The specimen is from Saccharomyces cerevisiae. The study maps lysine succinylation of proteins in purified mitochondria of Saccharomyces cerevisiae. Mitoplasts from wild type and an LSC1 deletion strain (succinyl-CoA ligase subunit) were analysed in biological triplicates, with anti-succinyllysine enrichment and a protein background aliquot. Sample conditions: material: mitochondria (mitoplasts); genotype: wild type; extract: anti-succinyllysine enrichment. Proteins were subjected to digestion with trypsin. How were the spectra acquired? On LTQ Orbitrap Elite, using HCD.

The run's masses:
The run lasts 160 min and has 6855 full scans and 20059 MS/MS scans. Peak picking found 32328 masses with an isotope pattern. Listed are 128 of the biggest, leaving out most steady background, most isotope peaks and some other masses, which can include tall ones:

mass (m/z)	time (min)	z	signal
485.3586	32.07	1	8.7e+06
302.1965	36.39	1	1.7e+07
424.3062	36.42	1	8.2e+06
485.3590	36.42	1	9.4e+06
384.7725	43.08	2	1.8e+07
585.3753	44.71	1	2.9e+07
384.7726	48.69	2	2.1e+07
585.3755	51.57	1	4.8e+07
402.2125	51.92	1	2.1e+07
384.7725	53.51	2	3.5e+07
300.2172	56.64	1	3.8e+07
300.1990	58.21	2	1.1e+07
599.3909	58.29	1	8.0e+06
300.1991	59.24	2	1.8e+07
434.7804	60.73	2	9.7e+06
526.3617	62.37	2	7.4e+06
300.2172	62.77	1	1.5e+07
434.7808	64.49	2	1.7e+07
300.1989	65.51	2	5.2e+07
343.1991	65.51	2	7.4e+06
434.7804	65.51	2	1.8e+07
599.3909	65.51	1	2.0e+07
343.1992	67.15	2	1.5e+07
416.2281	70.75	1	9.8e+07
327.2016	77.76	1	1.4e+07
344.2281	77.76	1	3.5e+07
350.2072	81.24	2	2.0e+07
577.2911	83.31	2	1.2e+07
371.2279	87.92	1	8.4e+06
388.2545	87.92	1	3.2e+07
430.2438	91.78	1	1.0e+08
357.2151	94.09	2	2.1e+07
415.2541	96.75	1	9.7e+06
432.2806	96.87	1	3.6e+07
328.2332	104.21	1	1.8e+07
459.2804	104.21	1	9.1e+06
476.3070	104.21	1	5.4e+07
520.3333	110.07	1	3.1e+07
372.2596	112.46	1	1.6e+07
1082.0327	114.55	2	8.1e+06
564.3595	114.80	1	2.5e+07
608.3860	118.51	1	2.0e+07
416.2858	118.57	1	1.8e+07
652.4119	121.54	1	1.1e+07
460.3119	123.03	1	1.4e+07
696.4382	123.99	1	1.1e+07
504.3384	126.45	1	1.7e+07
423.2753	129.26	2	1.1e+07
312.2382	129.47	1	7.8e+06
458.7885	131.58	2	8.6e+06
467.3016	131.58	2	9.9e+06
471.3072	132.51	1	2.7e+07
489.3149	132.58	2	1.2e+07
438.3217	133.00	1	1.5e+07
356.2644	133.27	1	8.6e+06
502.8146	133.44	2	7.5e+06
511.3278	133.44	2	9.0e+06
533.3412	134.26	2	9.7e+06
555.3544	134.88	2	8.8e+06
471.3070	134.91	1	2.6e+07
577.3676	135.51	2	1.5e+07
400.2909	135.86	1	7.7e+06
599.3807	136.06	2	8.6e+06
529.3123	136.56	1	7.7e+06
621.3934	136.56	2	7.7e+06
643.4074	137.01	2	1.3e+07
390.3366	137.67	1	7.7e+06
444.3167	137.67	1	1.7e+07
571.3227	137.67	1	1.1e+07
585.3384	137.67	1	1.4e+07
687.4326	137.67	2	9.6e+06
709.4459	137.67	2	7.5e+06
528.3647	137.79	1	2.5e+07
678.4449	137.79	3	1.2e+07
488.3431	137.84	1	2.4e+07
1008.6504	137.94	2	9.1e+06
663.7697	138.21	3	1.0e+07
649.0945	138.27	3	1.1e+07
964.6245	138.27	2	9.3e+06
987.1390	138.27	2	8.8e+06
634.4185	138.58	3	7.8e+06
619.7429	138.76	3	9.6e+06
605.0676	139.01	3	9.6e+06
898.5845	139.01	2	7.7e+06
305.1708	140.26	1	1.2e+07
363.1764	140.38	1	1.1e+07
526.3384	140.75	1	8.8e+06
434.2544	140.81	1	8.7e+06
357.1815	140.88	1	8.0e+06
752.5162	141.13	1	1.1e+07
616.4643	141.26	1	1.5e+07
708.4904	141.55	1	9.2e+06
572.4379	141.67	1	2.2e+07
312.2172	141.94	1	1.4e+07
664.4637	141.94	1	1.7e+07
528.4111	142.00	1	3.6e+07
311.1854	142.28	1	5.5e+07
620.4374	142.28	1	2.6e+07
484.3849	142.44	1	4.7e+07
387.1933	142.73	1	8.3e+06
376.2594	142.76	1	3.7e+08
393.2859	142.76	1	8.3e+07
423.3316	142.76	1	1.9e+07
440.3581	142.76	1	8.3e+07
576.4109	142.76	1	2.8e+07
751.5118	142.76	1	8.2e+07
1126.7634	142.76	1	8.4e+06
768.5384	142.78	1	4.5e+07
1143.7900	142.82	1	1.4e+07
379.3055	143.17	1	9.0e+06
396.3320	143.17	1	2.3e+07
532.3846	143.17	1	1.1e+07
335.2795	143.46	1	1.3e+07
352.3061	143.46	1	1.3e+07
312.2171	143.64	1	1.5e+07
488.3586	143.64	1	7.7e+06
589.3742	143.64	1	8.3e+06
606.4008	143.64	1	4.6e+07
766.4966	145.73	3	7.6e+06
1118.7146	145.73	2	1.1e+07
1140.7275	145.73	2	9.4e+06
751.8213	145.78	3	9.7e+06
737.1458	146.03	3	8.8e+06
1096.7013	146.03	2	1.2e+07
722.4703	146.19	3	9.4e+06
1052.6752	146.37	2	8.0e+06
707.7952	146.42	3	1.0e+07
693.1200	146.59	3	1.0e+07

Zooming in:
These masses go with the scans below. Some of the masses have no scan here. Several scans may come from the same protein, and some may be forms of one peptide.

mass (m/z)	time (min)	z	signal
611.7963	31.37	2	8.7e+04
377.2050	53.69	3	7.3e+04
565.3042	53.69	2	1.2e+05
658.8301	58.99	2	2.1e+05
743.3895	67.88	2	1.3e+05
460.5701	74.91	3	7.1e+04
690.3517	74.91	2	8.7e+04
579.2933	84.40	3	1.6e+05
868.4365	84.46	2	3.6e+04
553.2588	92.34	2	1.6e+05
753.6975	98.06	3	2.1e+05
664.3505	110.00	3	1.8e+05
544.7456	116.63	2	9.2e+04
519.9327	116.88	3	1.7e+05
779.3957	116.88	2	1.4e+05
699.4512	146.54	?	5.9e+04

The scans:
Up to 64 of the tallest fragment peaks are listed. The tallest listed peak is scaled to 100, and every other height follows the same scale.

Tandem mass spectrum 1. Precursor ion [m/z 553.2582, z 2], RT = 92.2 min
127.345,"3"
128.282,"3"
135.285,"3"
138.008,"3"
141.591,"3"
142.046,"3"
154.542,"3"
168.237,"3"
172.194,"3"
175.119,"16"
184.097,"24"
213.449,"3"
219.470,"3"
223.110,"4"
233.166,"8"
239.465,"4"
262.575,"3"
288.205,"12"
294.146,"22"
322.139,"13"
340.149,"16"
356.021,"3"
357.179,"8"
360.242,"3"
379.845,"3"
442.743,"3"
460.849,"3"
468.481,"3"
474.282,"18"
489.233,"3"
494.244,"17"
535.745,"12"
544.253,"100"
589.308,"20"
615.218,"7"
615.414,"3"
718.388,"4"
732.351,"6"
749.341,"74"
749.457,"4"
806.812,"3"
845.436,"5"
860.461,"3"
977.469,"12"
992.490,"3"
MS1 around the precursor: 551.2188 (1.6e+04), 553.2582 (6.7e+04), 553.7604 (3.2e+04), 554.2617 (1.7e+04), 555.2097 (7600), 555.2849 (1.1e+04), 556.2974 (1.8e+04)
Assigned peaks: 175.119 y1, 288.205 y2, 474.282 y3, 589.308 y4, 749.341 y5, 977.469 y6, 489.233 y6^2, 357.179 b2, 340.149 b2-NH3, 615.218 b4-NH3, 544.253 prec-H2O^2
Proposed sequence: QK(succ)C(cam)DWLR
How sure: almost certain, 99%
Protein: 2-oxoglutarate dehydrogenase, mitochondrial (KGD1, P20967)

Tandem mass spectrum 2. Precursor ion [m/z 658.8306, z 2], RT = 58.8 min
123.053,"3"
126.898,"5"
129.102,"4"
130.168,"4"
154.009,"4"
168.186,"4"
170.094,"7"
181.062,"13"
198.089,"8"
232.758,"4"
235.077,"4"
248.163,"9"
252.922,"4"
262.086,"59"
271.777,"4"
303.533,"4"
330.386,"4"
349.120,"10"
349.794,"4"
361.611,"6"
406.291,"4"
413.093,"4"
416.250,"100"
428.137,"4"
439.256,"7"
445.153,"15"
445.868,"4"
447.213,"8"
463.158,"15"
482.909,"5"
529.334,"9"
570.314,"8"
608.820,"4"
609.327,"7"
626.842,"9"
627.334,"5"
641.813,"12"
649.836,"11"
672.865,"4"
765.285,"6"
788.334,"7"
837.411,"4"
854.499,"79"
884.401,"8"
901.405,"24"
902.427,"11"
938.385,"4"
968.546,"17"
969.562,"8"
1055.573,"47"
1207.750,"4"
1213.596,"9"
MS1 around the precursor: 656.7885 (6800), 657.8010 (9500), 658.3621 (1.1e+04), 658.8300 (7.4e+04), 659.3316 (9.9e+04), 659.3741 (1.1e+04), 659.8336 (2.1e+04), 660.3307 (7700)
Assigned peaks: 248.163 y2, 416.250 y4, 529.334 y5, 854.499 y7, 968.546 y8, 1055.573 y9, 262.086 b2, 349.120 b3, 463.158 b4, 788.334 b6, 901.405 b7, 129.102 y1-H2O, 198.089 b2-CH4SO, 445.153 b4-H2O, 837.411 b7-CH4SO, 649.836 prec-H2O^2, 235.077 internal-M(ox)S, 439.256 internal-PK(succ)I
Proposed sequence: NM(ox)SNPK(succ)IPATK
How sure: almost certain, 99%
Protein: 2-oxoglutarate dehydrogenase, mitochondrial (KGD1, P20967)

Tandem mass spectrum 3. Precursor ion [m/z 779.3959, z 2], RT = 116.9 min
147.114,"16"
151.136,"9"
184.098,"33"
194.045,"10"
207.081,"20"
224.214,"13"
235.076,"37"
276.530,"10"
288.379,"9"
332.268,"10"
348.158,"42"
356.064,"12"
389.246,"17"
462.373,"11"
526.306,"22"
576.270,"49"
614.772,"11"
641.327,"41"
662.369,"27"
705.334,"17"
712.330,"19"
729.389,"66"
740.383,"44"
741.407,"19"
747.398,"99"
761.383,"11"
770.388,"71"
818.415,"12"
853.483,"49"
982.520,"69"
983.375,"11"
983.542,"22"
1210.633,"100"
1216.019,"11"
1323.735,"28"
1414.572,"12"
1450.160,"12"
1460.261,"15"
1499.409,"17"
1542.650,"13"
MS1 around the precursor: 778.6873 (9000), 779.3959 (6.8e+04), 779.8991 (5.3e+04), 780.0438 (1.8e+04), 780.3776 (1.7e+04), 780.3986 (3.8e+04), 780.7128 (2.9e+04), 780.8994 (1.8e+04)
Assigned peaks: 147.114 y1, 389.246 y3, 526.306 y4, 641.327 y5, 740.383 y6, 853.483 y7, 982.520 y8, 1210.633 y9, 1323.735 y10, 662.369 y10^2, 235.076 b2, 348.158 b3, 576.270 b4, 207.081 a2, 747.398 prec-CH4SO^2, 770.388 prec-H2O^2
Proposed sequence: M(ox)SLK(succ)EIVDHLEK
How sure: almost certain, 99%
Protein: 2-oxoglutarate dehydrogenase, mitochondrial (KGD1, P20967)

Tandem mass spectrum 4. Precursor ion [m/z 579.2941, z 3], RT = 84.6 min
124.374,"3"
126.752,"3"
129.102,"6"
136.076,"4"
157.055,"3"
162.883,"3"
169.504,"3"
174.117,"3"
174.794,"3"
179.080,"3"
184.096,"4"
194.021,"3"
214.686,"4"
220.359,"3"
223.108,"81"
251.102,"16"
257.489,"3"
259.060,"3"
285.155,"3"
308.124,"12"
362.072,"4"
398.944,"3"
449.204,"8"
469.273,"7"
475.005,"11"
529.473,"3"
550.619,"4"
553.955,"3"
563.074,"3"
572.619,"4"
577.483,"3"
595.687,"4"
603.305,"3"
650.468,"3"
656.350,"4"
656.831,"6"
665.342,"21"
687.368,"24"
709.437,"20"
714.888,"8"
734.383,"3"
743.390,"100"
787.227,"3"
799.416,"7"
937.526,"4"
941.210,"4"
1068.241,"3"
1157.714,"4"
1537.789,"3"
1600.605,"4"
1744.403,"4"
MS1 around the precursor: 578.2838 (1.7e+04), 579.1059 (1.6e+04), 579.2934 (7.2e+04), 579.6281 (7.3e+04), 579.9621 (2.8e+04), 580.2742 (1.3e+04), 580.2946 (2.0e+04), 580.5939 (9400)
Assigned peaks: 687.368 y5, 937.526 y7, 665.342 y10^2, 714.888 y11^2, 743.390 y12^2, 251.102 b2, 308.124 b3, 129.102 y1-H2O, 656.350 y10-H2O^2, 656.831 y10-NH3^2, 734.383 y12-H2O^2, 223.108 a2, 285.155 internal-GVQ, 136.076 imm Y
Proposed sequence: SYGVQYTHIPSK(succ)QK
How sure: less likely, 30%
Competing matches: SYGVQYTHIPSKQK(succ) (less likely, 10%)
The peaks do not settle the modification site.
Protein: 2-oxoglutarate dehydrogenase, mitochondrial (KGD1, P20967), if the peptide is right

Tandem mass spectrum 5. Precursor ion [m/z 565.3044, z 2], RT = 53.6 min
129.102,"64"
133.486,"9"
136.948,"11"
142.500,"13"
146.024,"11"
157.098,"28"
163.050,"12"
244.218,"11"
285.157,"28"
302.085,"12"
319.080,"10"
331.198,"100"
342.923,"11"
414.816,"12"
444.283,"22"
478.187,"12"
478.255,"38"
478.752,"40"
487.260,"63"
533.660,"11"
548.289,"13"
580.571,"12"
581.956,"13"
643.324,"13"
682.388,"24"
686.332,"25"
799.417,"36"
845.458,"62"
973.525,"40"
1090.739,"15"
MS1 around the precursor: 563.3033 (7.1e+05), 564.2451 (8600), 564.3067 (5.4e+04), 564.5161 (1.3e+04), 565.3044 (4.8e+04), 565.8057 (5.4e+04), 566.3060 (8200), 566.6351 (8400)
Assigned peaks: 331.198 y3, 444.283 y4, 682.388 y6, 845.458 y7, 973.525 y8, 487.260 y8^2, 157.098 b2, 285.157 b3, 686.332 b6, 799.417 b7, 478.255 y8-H2O^2, 478.752 y8-NH3^2, 129.102 a2
Proposed sequence: GVQYTHIPSK
How sure: almost certain, 99%
Protein: 2-oxoglutarate dehydrogenase, mitochondrial (KGD1, P20967)

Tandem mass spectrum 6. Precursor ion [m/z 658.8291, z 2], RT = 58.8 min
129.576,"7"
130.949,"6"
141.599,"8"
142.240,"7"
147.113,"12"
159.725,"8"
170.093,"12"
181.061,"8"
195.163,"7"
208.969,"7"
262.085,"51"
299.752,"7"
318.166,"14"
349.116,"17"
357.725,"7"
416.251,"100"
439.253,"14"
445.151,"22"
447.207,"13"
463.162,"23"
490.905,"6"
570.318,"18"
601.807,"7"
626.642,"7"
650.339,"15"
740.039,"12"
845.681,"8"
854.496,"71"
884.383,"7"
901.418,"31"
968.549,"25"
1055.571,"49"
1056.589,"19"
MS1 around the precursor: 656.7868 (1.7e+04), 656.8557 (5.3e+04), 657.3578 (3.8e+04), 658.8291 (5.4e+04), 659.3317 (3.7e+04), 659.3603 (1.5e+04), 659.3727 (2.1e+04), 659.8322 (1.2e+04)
Same precursor as scan 2 and at about the same time. The peaks in common include scan 2's b2, b3, b4, b7, y4, y7, y8 and y9.
Assigned peaks: 147.113 y1, 416.251 y4, 854.496 y7, 968.549 y8, 1055.571 y9, 601.807 y10^2, 262.085 b2, 349.116 b3, 463.162 b4, 901.418 b7, 445.151 b4-H2O, 884.383 b7-NH3, 439.253 internal-PK(succ)I
Proposed sequence: NM(ox)SNPK(succ)IPATK
How sure: almost certain, 99%
Protein: 2-oxoglutarate dehydrogenase, mitochondrial (KGD1, P20967)

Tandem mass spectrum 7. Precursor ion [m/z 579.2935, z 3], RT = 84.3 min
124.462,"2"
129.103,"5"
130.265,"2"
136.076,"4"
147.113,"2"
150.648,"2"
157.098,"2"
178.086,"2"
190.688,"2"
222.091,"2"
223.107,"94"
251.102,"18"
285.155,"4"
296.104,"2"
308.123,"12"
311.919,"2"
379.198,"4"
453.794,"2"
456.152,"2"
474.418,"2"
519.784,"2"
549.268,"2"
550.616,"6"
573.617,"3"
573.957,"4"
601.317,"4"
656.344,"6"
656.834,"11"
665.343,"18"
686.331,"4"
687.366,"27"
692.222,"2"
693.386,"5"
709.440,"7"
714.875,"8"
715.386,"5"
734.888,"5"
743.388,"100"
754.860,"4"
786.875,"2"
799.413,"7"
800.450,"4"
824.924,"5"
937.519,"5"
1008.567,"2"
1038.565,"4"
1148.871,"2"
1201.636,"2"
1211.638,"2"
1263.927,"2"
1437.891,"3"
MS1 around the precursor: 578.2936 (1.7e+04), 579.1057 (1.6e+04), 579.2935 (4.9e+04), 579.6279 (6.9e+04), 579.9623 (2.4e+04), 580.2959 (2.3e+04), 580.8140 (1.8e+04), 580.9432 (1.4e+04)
Assigned peaks: 147.113 y1, 687.366 y5, 800.450 y6, 937.519 y7, 1038.565 y8, 519.784 y8^2, 1201.636 y9, 601.317 y9^2, 665.343 y10^2, 714.875 y11^2, 743.388 y12^2, 824.924 y13^2, 251.102 b2, 308.123 b3, 129.103 y1-H2O, 656.344 y10-H2O^2, 656.834 y10-NH3^2, 734.888 y12-NH3^2, 786.875 b13-NH3^2, 223.107 a2, 573.617 prec-NH3^3, 157.098 internal-GV, 285.155 internal-GVQ, 136.076 imm Y
Proposed sequence: SYGVQYTHIPSK(succ)QK
How sure: highly likely, 90%
Protein: 2-oxoglutarate dehydrogenase, mitochondrial (KGD1, P20967)

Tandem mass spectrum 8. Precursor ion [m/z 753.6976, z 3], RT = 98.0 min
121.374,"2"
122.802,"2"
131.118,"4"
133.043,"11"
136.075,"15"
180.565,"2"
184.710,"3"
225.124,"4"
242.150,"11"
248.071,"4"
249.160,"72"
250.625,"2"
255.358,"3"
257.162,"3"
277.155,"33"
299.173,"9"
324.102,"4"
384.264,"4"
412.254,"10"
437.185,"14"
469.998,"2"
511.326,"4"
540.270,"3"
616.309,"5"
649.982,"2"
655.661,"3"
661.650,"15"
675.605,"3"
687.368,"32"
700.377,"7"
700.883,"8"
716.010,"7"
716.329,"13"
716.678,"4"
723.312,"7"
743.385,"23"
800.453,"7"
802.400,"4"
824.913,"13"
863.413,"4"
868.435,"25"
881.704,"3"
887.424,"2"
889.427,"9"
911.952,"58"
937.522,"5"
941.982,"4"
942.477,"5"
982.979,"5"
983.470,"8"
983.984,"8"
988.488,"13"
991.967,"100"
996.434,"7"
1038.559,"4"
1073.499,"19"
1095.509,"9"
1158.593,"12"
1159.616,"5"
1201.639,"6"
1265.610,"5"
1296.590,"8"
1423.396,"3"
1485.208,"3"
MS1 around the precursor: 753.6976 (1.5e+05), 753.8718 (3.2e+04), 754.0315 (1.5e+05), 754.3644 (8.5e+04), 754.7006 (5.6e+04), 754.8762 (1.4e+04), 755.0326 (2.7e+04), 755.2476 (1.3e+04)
Against scan 7, this peptide measures about 523.21 Da heavier. The peaks in common include scan 7's y5, y6, y8, y12^2 and y13^2.
Assigned peaks: 687.368 y5, 800.453 y6, 1038.559 y8, 743.385 y12^2, 824.913 y13^2, 868.435 y14^2, 911.952 y15^2, 991.967 y16^2, 661.650 y16^3, 1073.499 y17^2, 277.155 b2, 437.185 b3, 257.162 y2-H2O, 249.160 a2, 248.071 internal-C(cam)S, 324.102 internal-YC(cam), 133.043 imm C(cam), 136.075 imm Y
Proposed sequence: LYC(cam)SSYGVQYTHIPSK(succ)QK
How sure: about even, 60%
Competing matches: LYC(cam)SSYGVQYTHIPSKQK(succ) (less likely, 35%)
The peaks do not settle the modification site.
Protein: 2-oxoglutarate dehydrogenase, mitochondrial (KGD1, P20967)

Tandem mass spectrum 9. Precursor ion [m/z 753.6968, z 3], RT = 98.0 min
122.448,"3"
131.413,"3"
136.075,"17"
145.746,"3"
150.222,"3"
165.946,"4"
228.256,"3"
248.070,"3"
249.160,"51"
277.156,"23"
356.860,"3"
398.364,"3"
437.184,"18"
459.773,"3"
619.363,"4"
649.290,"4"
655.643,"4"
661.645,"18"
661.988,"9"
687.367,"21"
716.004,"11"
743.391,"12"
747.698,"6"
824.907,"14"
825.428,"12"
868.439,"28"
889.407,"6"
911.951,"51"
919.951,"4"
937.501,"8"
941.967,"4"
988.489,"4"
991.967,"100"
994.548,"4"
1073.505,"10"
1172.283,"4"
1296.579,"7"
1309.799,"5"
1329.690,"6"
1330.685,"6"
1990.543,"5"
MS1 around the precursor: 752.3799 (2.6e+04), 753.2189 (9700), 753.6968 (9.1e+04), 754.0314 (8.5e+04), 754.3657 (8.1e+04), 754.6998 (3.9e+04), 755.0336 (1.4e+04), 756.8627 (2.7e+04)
Against scan 7, this peptide measures about 523.21 Da heavier. The peaks in common include scan 7's y5, y7, y12^2 and y13^2.
Assigned peaks: 687.367 y5, 937.501 y7, 1329.690 y10, 743.391 y12^2, 824.907 y13^2, 868.439 y14^2, 911.951 y15^2, 991.967 y16^2, 661.645 y16^3, 1073.505 y17^2, 716.004 y17^3, 277.156 b2, 437.184 b3, 249.160 a2, 747.698 prec-H2O^3, 248.070 internal-C(cam)S, 136.075 imm Y, 1330.685 y10 iso1
Proposed sequence: LYC(cam)SSYGVQYTHIPSKQK(succ)
How sure: more likely than not, 75%
Competing matches: LYC(cam)SSYGVQYTHIPSK(succ)QK (less likely, 20%)
The peaks do not settle the modification site.
Protein: 2-oxoglutarate dehydrogenase, mitochondrial (KGD1, P20967)

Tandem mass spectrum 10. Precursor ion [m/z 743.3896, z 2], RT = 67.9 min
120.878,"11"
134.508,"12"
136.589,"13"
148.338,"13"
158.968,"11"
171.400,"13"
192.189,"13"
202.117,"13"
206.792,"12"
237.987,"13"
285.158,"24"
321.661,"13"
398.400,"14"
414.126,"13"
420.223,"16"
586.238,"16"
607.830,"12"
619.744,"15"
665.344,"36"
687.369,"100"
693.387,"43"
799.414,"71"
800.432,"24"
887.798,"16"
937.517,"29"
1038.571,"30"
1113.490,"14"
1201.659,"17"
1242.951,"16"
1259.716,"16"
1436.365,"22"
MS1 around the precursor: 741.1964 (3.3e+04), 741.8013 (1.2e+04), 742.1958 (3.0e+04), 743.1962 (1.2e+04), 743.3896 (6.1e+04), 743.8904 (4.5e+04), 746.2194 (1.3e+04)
Assigned peaks: 687.369 y5, 937.517 y7, 1038.571 y8, 665.344 y10^2, 285.158 b3, 799.414 b7
Proposed sequence: GVQYTHIPSK(succ)QK
How sure: less likely, 25%
Competing matches: GVQYTHIPSKQK(succ) (less likely, 15%)
The peaks do not settle the modification site.
Protein: 2-oxoglutarate dehydrogenase, mitochondrial (KGD1, P20967), if the peptide is right

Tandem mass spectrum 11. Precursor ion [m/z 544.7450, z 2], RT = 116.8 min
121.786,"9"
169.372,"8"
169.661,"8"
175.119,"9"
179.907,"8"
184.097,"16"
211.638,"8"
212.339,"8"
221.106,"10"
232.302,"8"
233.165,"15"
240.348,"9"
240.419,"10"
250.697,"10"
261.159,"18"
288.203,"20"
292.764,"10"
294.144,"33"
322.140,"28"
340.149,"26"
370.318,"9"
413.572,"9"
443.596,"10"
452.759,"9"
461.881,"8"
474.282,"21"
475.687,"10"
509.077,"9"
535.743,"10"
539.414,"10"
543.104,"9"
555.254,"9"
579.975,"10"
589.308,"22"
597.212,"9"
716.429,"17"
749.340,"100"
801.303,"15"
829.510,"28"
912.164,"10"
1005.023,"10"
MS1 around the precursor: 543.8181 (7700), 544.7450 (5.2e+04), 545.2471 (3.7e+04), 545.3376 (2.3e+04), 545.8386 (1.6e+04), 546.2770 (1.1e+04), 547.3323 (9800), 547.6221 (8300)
Relative to scan 1, the neutral mass is about 17.03 Da lighter. Recurring here: that scan's y1, y2, y3, y4 and y5. Shifted by that mass: scan 1's b2 to 340.149.
Assigned peaks: 175.119 y1, 288.203 y2, 474.282 y3, 589.308 y4, 749.340 y5, 340.149 b2, 322.140 b2-H2O, 535.743 prec-H2O^2
Proposed sequence: (pyro)-QK(succ)C(cam)DWLR
How sure: almost certain, 99%
Protein: 2-oxoglutarate dehydrogenase, mitochondrial (KGD1, P20967)

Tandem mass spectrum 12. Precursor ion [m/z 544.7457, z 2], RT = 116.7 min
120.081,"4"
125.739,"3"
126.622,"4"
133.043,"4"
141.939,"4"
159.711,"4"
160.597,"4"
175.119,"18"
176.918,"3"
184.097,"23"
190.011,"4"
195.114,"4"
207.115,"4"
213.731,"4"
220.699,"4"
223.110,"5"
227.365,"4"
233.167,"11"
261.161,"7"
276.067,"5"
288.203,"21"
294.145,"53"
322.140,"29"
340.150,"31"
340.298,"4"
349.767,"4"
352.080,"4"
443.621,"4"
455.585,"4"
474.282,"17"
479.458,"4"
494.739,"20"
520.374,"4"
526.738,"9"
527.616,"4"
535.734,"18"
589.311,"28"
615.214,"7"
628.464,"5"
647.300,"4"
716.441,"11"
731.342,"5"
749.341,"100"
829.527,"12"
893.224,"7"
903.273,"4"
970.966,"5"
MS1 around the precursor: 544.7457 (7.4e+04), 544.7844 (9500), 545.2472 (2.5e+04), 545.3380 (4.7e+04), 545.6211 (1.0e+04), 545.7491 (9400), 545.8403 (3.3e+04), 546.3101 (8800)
Same precursor as scan 11 and at about the same time. Recurring here: scan 11's b2, y1, y2, y3, y4 and y5.
Assigned peaks: 175.119 y1, 288.203 y2, 474.282 y3, 589.311 y4, 749.341 y5, 340.150 b2, 615.214 b4, 322.140 b2-H2O, 276.067 internal-C(cam)D, 133.043 imm C(cam)
Proposed sequence: (pyro)-QK(succ)C(cam)DWLR
How sure: almost certain, 99%
Protein: 2-oxoglutarate dehydrogenase, mitochondrial (KGD1, P20967)

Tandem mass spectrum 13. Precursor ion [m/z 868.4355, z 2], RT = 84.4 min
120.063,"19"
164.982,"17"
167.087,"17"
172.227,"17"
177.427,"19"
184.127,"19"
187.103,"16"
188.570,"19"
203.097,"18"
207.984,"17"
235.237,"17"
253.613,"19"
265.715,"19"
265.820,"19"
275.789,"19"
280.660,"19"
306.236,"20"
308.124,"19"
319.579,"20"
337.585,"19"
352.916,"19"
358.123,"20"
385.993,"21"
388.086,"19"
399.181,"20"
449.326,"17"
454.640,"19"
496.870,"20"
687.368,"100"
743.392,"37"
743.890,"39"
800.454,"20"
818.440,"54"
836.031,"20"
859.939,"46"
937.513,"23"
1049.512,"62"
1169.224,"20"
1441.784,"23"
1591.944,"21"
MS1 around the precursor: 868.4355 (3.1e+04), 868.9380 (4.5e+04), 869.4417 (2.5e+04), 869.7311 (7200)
Assigned peaks: 687.368 y5, 800.454 y6, 937.513 y7, 743.392 y12^2, 308.124 b3, 1049.512 b9, 743.890 y12^2 iso1
Proposed sequence: SYGVQYTHIPSKQK(succ)
How sure: less likely, 25%
Competing matches: SYGVQYTHIPSK(succ)QK (less likely, 15%)
The peaks do not settle the modification site.
Protein: 2-oxoglutarate dehydrogenase, mitochondrial (KGD1, P20967), if the peptide is right

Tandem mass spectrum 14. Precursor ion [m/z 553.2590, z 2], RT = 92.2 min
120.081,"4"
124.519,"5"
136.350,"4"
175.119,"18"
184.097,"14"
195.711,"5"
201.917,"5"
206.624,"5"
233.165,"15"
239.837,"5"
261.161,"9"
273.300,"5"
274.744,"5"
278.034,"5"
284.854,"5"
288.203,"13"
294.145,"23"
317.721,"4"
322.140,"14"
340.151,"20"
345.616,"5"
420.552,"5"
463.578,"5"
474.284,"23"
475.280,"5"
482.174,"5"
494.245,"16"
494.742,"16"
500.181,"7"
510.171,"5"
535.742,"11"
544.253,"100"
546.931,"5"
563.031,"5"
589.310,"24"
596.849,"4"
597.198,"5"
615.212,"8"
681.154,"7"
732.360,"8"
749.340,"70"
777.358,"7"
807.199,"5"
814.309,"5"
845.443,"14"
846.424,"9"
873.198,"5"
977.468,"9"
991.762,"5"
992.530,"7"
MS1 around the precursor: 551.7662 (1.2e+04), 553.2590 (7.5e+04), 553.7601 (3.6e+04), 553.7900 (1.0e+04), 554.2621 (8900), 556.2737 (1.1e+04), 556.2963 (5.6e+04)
The same precursor as scan 1 and at about the same time. Shared peaks include scan 1's y1, y2, y3, y4 and y5.
Assigned peaks: 175.119 y1, 288.203 y2, 474.284 y3, 589.310 y4, 749.340 y5, 340.151 b2-NH3, 500.181 b3-NH3, 615.212 b4-NH3, 544.253 prec-H2O^2
Proposed sequence: QK(succ)C(cam)DWLR
How sure: almost certain, 99%
Protein: 2-oxoglutarate dehydrogenase, mitochondrial (KGD1, P20967)

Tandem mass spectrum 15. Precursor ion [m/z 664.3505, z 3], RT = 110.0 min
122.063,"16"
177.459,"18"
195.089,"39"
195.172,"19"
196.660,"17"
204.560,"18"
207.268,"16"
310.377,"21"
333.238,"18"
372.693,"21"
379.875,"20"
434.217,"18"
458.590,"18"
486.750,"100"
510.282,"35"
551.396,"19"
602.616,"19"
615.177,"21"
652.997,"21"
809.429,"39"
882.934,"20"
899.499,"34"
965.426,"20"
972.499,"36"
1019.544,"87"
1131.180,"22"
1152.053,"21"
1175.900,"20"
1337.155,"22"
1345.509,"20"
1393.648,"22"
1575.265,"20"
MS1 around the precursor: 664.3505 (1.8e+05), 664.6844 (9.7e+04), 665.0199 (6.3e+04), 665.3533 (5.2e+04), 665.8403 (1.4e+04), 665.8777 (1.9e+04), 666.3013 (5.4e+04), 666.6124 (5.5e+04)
Assigned peaks: 809.429 y8, 1019.544 y10, 510.282 y10^2, 195.089 b2, 372.693 b6^2, 972.499 b8, 486.750 b8^2
Proposed sequence: GHLK(succ)AHIDPLGISFGSNK
How sure: about even, 60%
Protein: 2-oxoglutarate dehydrogenase, mitochondrial (KGD1, P20967), if the peptide is right

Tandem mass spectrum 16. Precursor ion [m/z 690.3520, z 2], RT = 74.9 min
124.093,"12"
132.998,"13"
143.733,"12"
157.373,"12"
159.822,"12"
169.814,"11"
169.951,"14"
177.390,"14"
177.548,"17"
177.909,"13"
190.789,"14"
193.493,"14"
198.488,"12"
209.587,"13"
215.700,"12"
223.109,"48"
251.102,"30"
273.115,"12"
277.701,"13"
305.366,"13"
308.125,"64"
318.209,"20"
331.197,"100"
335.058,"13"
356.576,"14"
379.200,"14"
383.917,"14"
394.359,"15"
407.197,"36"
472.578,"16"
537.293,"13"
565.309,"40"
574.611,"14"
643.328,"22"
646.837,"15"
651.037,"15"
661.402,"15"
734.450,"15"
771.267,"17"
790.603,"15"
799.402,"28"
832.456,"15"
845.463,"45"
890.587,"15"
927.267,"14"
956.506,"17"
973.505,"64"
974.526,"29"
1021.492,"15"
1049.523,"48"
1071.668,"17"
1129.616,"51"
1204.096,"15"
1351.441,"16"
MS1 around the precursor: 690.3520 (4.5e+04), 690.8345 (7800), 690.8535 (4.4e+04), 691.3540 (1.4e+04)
Compared with scan 5, this peptide measures about 250.10 Da heavier. Shared peaks include scan 5's y3, y7 and y8. Moved by the same mass: that scan's b2 to 407.197 (b4 here), b7 to 1049.523 (b9 here).
Assigned peaks: 331.197 y3, 845.463 y7, 973.505 y8, 1129.616 y10, 565.309 y10^2, 646.837 y11^2, 251.102 b2, 308.125 b3, 407.197 b4, 1049.523 b9, 956.506 y8-NH3, 223.109 a2, 379.200 a4
Proposed sequence: SYGVQYTHIPSK
How sure: almost certain, 99%
Protein: 2-oxoglutarate dehydrogenase, mitochondrial (KGD1, P20967)

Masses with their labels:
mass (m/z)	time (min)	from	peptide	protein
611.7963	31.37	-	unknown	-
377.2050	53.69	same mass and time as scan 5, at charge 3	GVQYTHIPSK	KGD1
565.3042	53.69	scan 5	GVQYTHIPSK	KGD1
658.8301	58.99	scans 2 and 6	NM(ox)SNPK(succ)IPATK	KGD1
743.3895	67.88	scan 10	GVQYTHIPSK(succ)QK (only a guess)	KGD1, if the peptide is right
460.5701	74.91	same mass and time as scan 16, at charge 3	SYGVQYTHIPSK	KGD1
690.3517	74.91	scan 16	SYGVQYTHIPSK	KGD1
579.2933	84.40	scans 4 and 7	SYGVQYTHIPSK(succ)QK	KGD1
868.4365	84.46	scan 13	SYGVQYTHIPSKQK(succ) (only a guess)	KGD1, if the peptide is right
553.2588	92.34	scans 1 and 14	QK(succ)C(cam)DWLR	KGD1
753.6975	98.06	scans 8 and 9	LYC(cam)SSYGVQYTHIPSKQK(succ) (site uncertain)	KGD1
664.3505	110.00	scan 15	GHLK(succ)AHIDPLGISFGSNK (uncertain)	KGD1, if the peptide is right
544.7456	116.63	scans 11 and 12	(pyro)-QK(succ)C(cam)DWLR	KGD1
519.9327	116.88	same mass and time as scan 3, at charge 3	M(ox)SLK(succ)EIVDHLEK	KGD1
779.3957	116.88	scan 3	M(ox)SLK(succ)EIVDHLEK	KGD1
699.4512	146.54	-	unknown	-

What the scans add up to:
- Scans 1, 2, 3, 5, 6, 7, 8, 9, 11, 12, 14 and 16: 7 peptides of 2-oxoglutarate dehydrogenase, mitochondrial (KGD1, P20967). These scans cover residues 77-87 and 195-229 of its 1014 residues. Scans 4, 10, 13 and 15 may belong here too.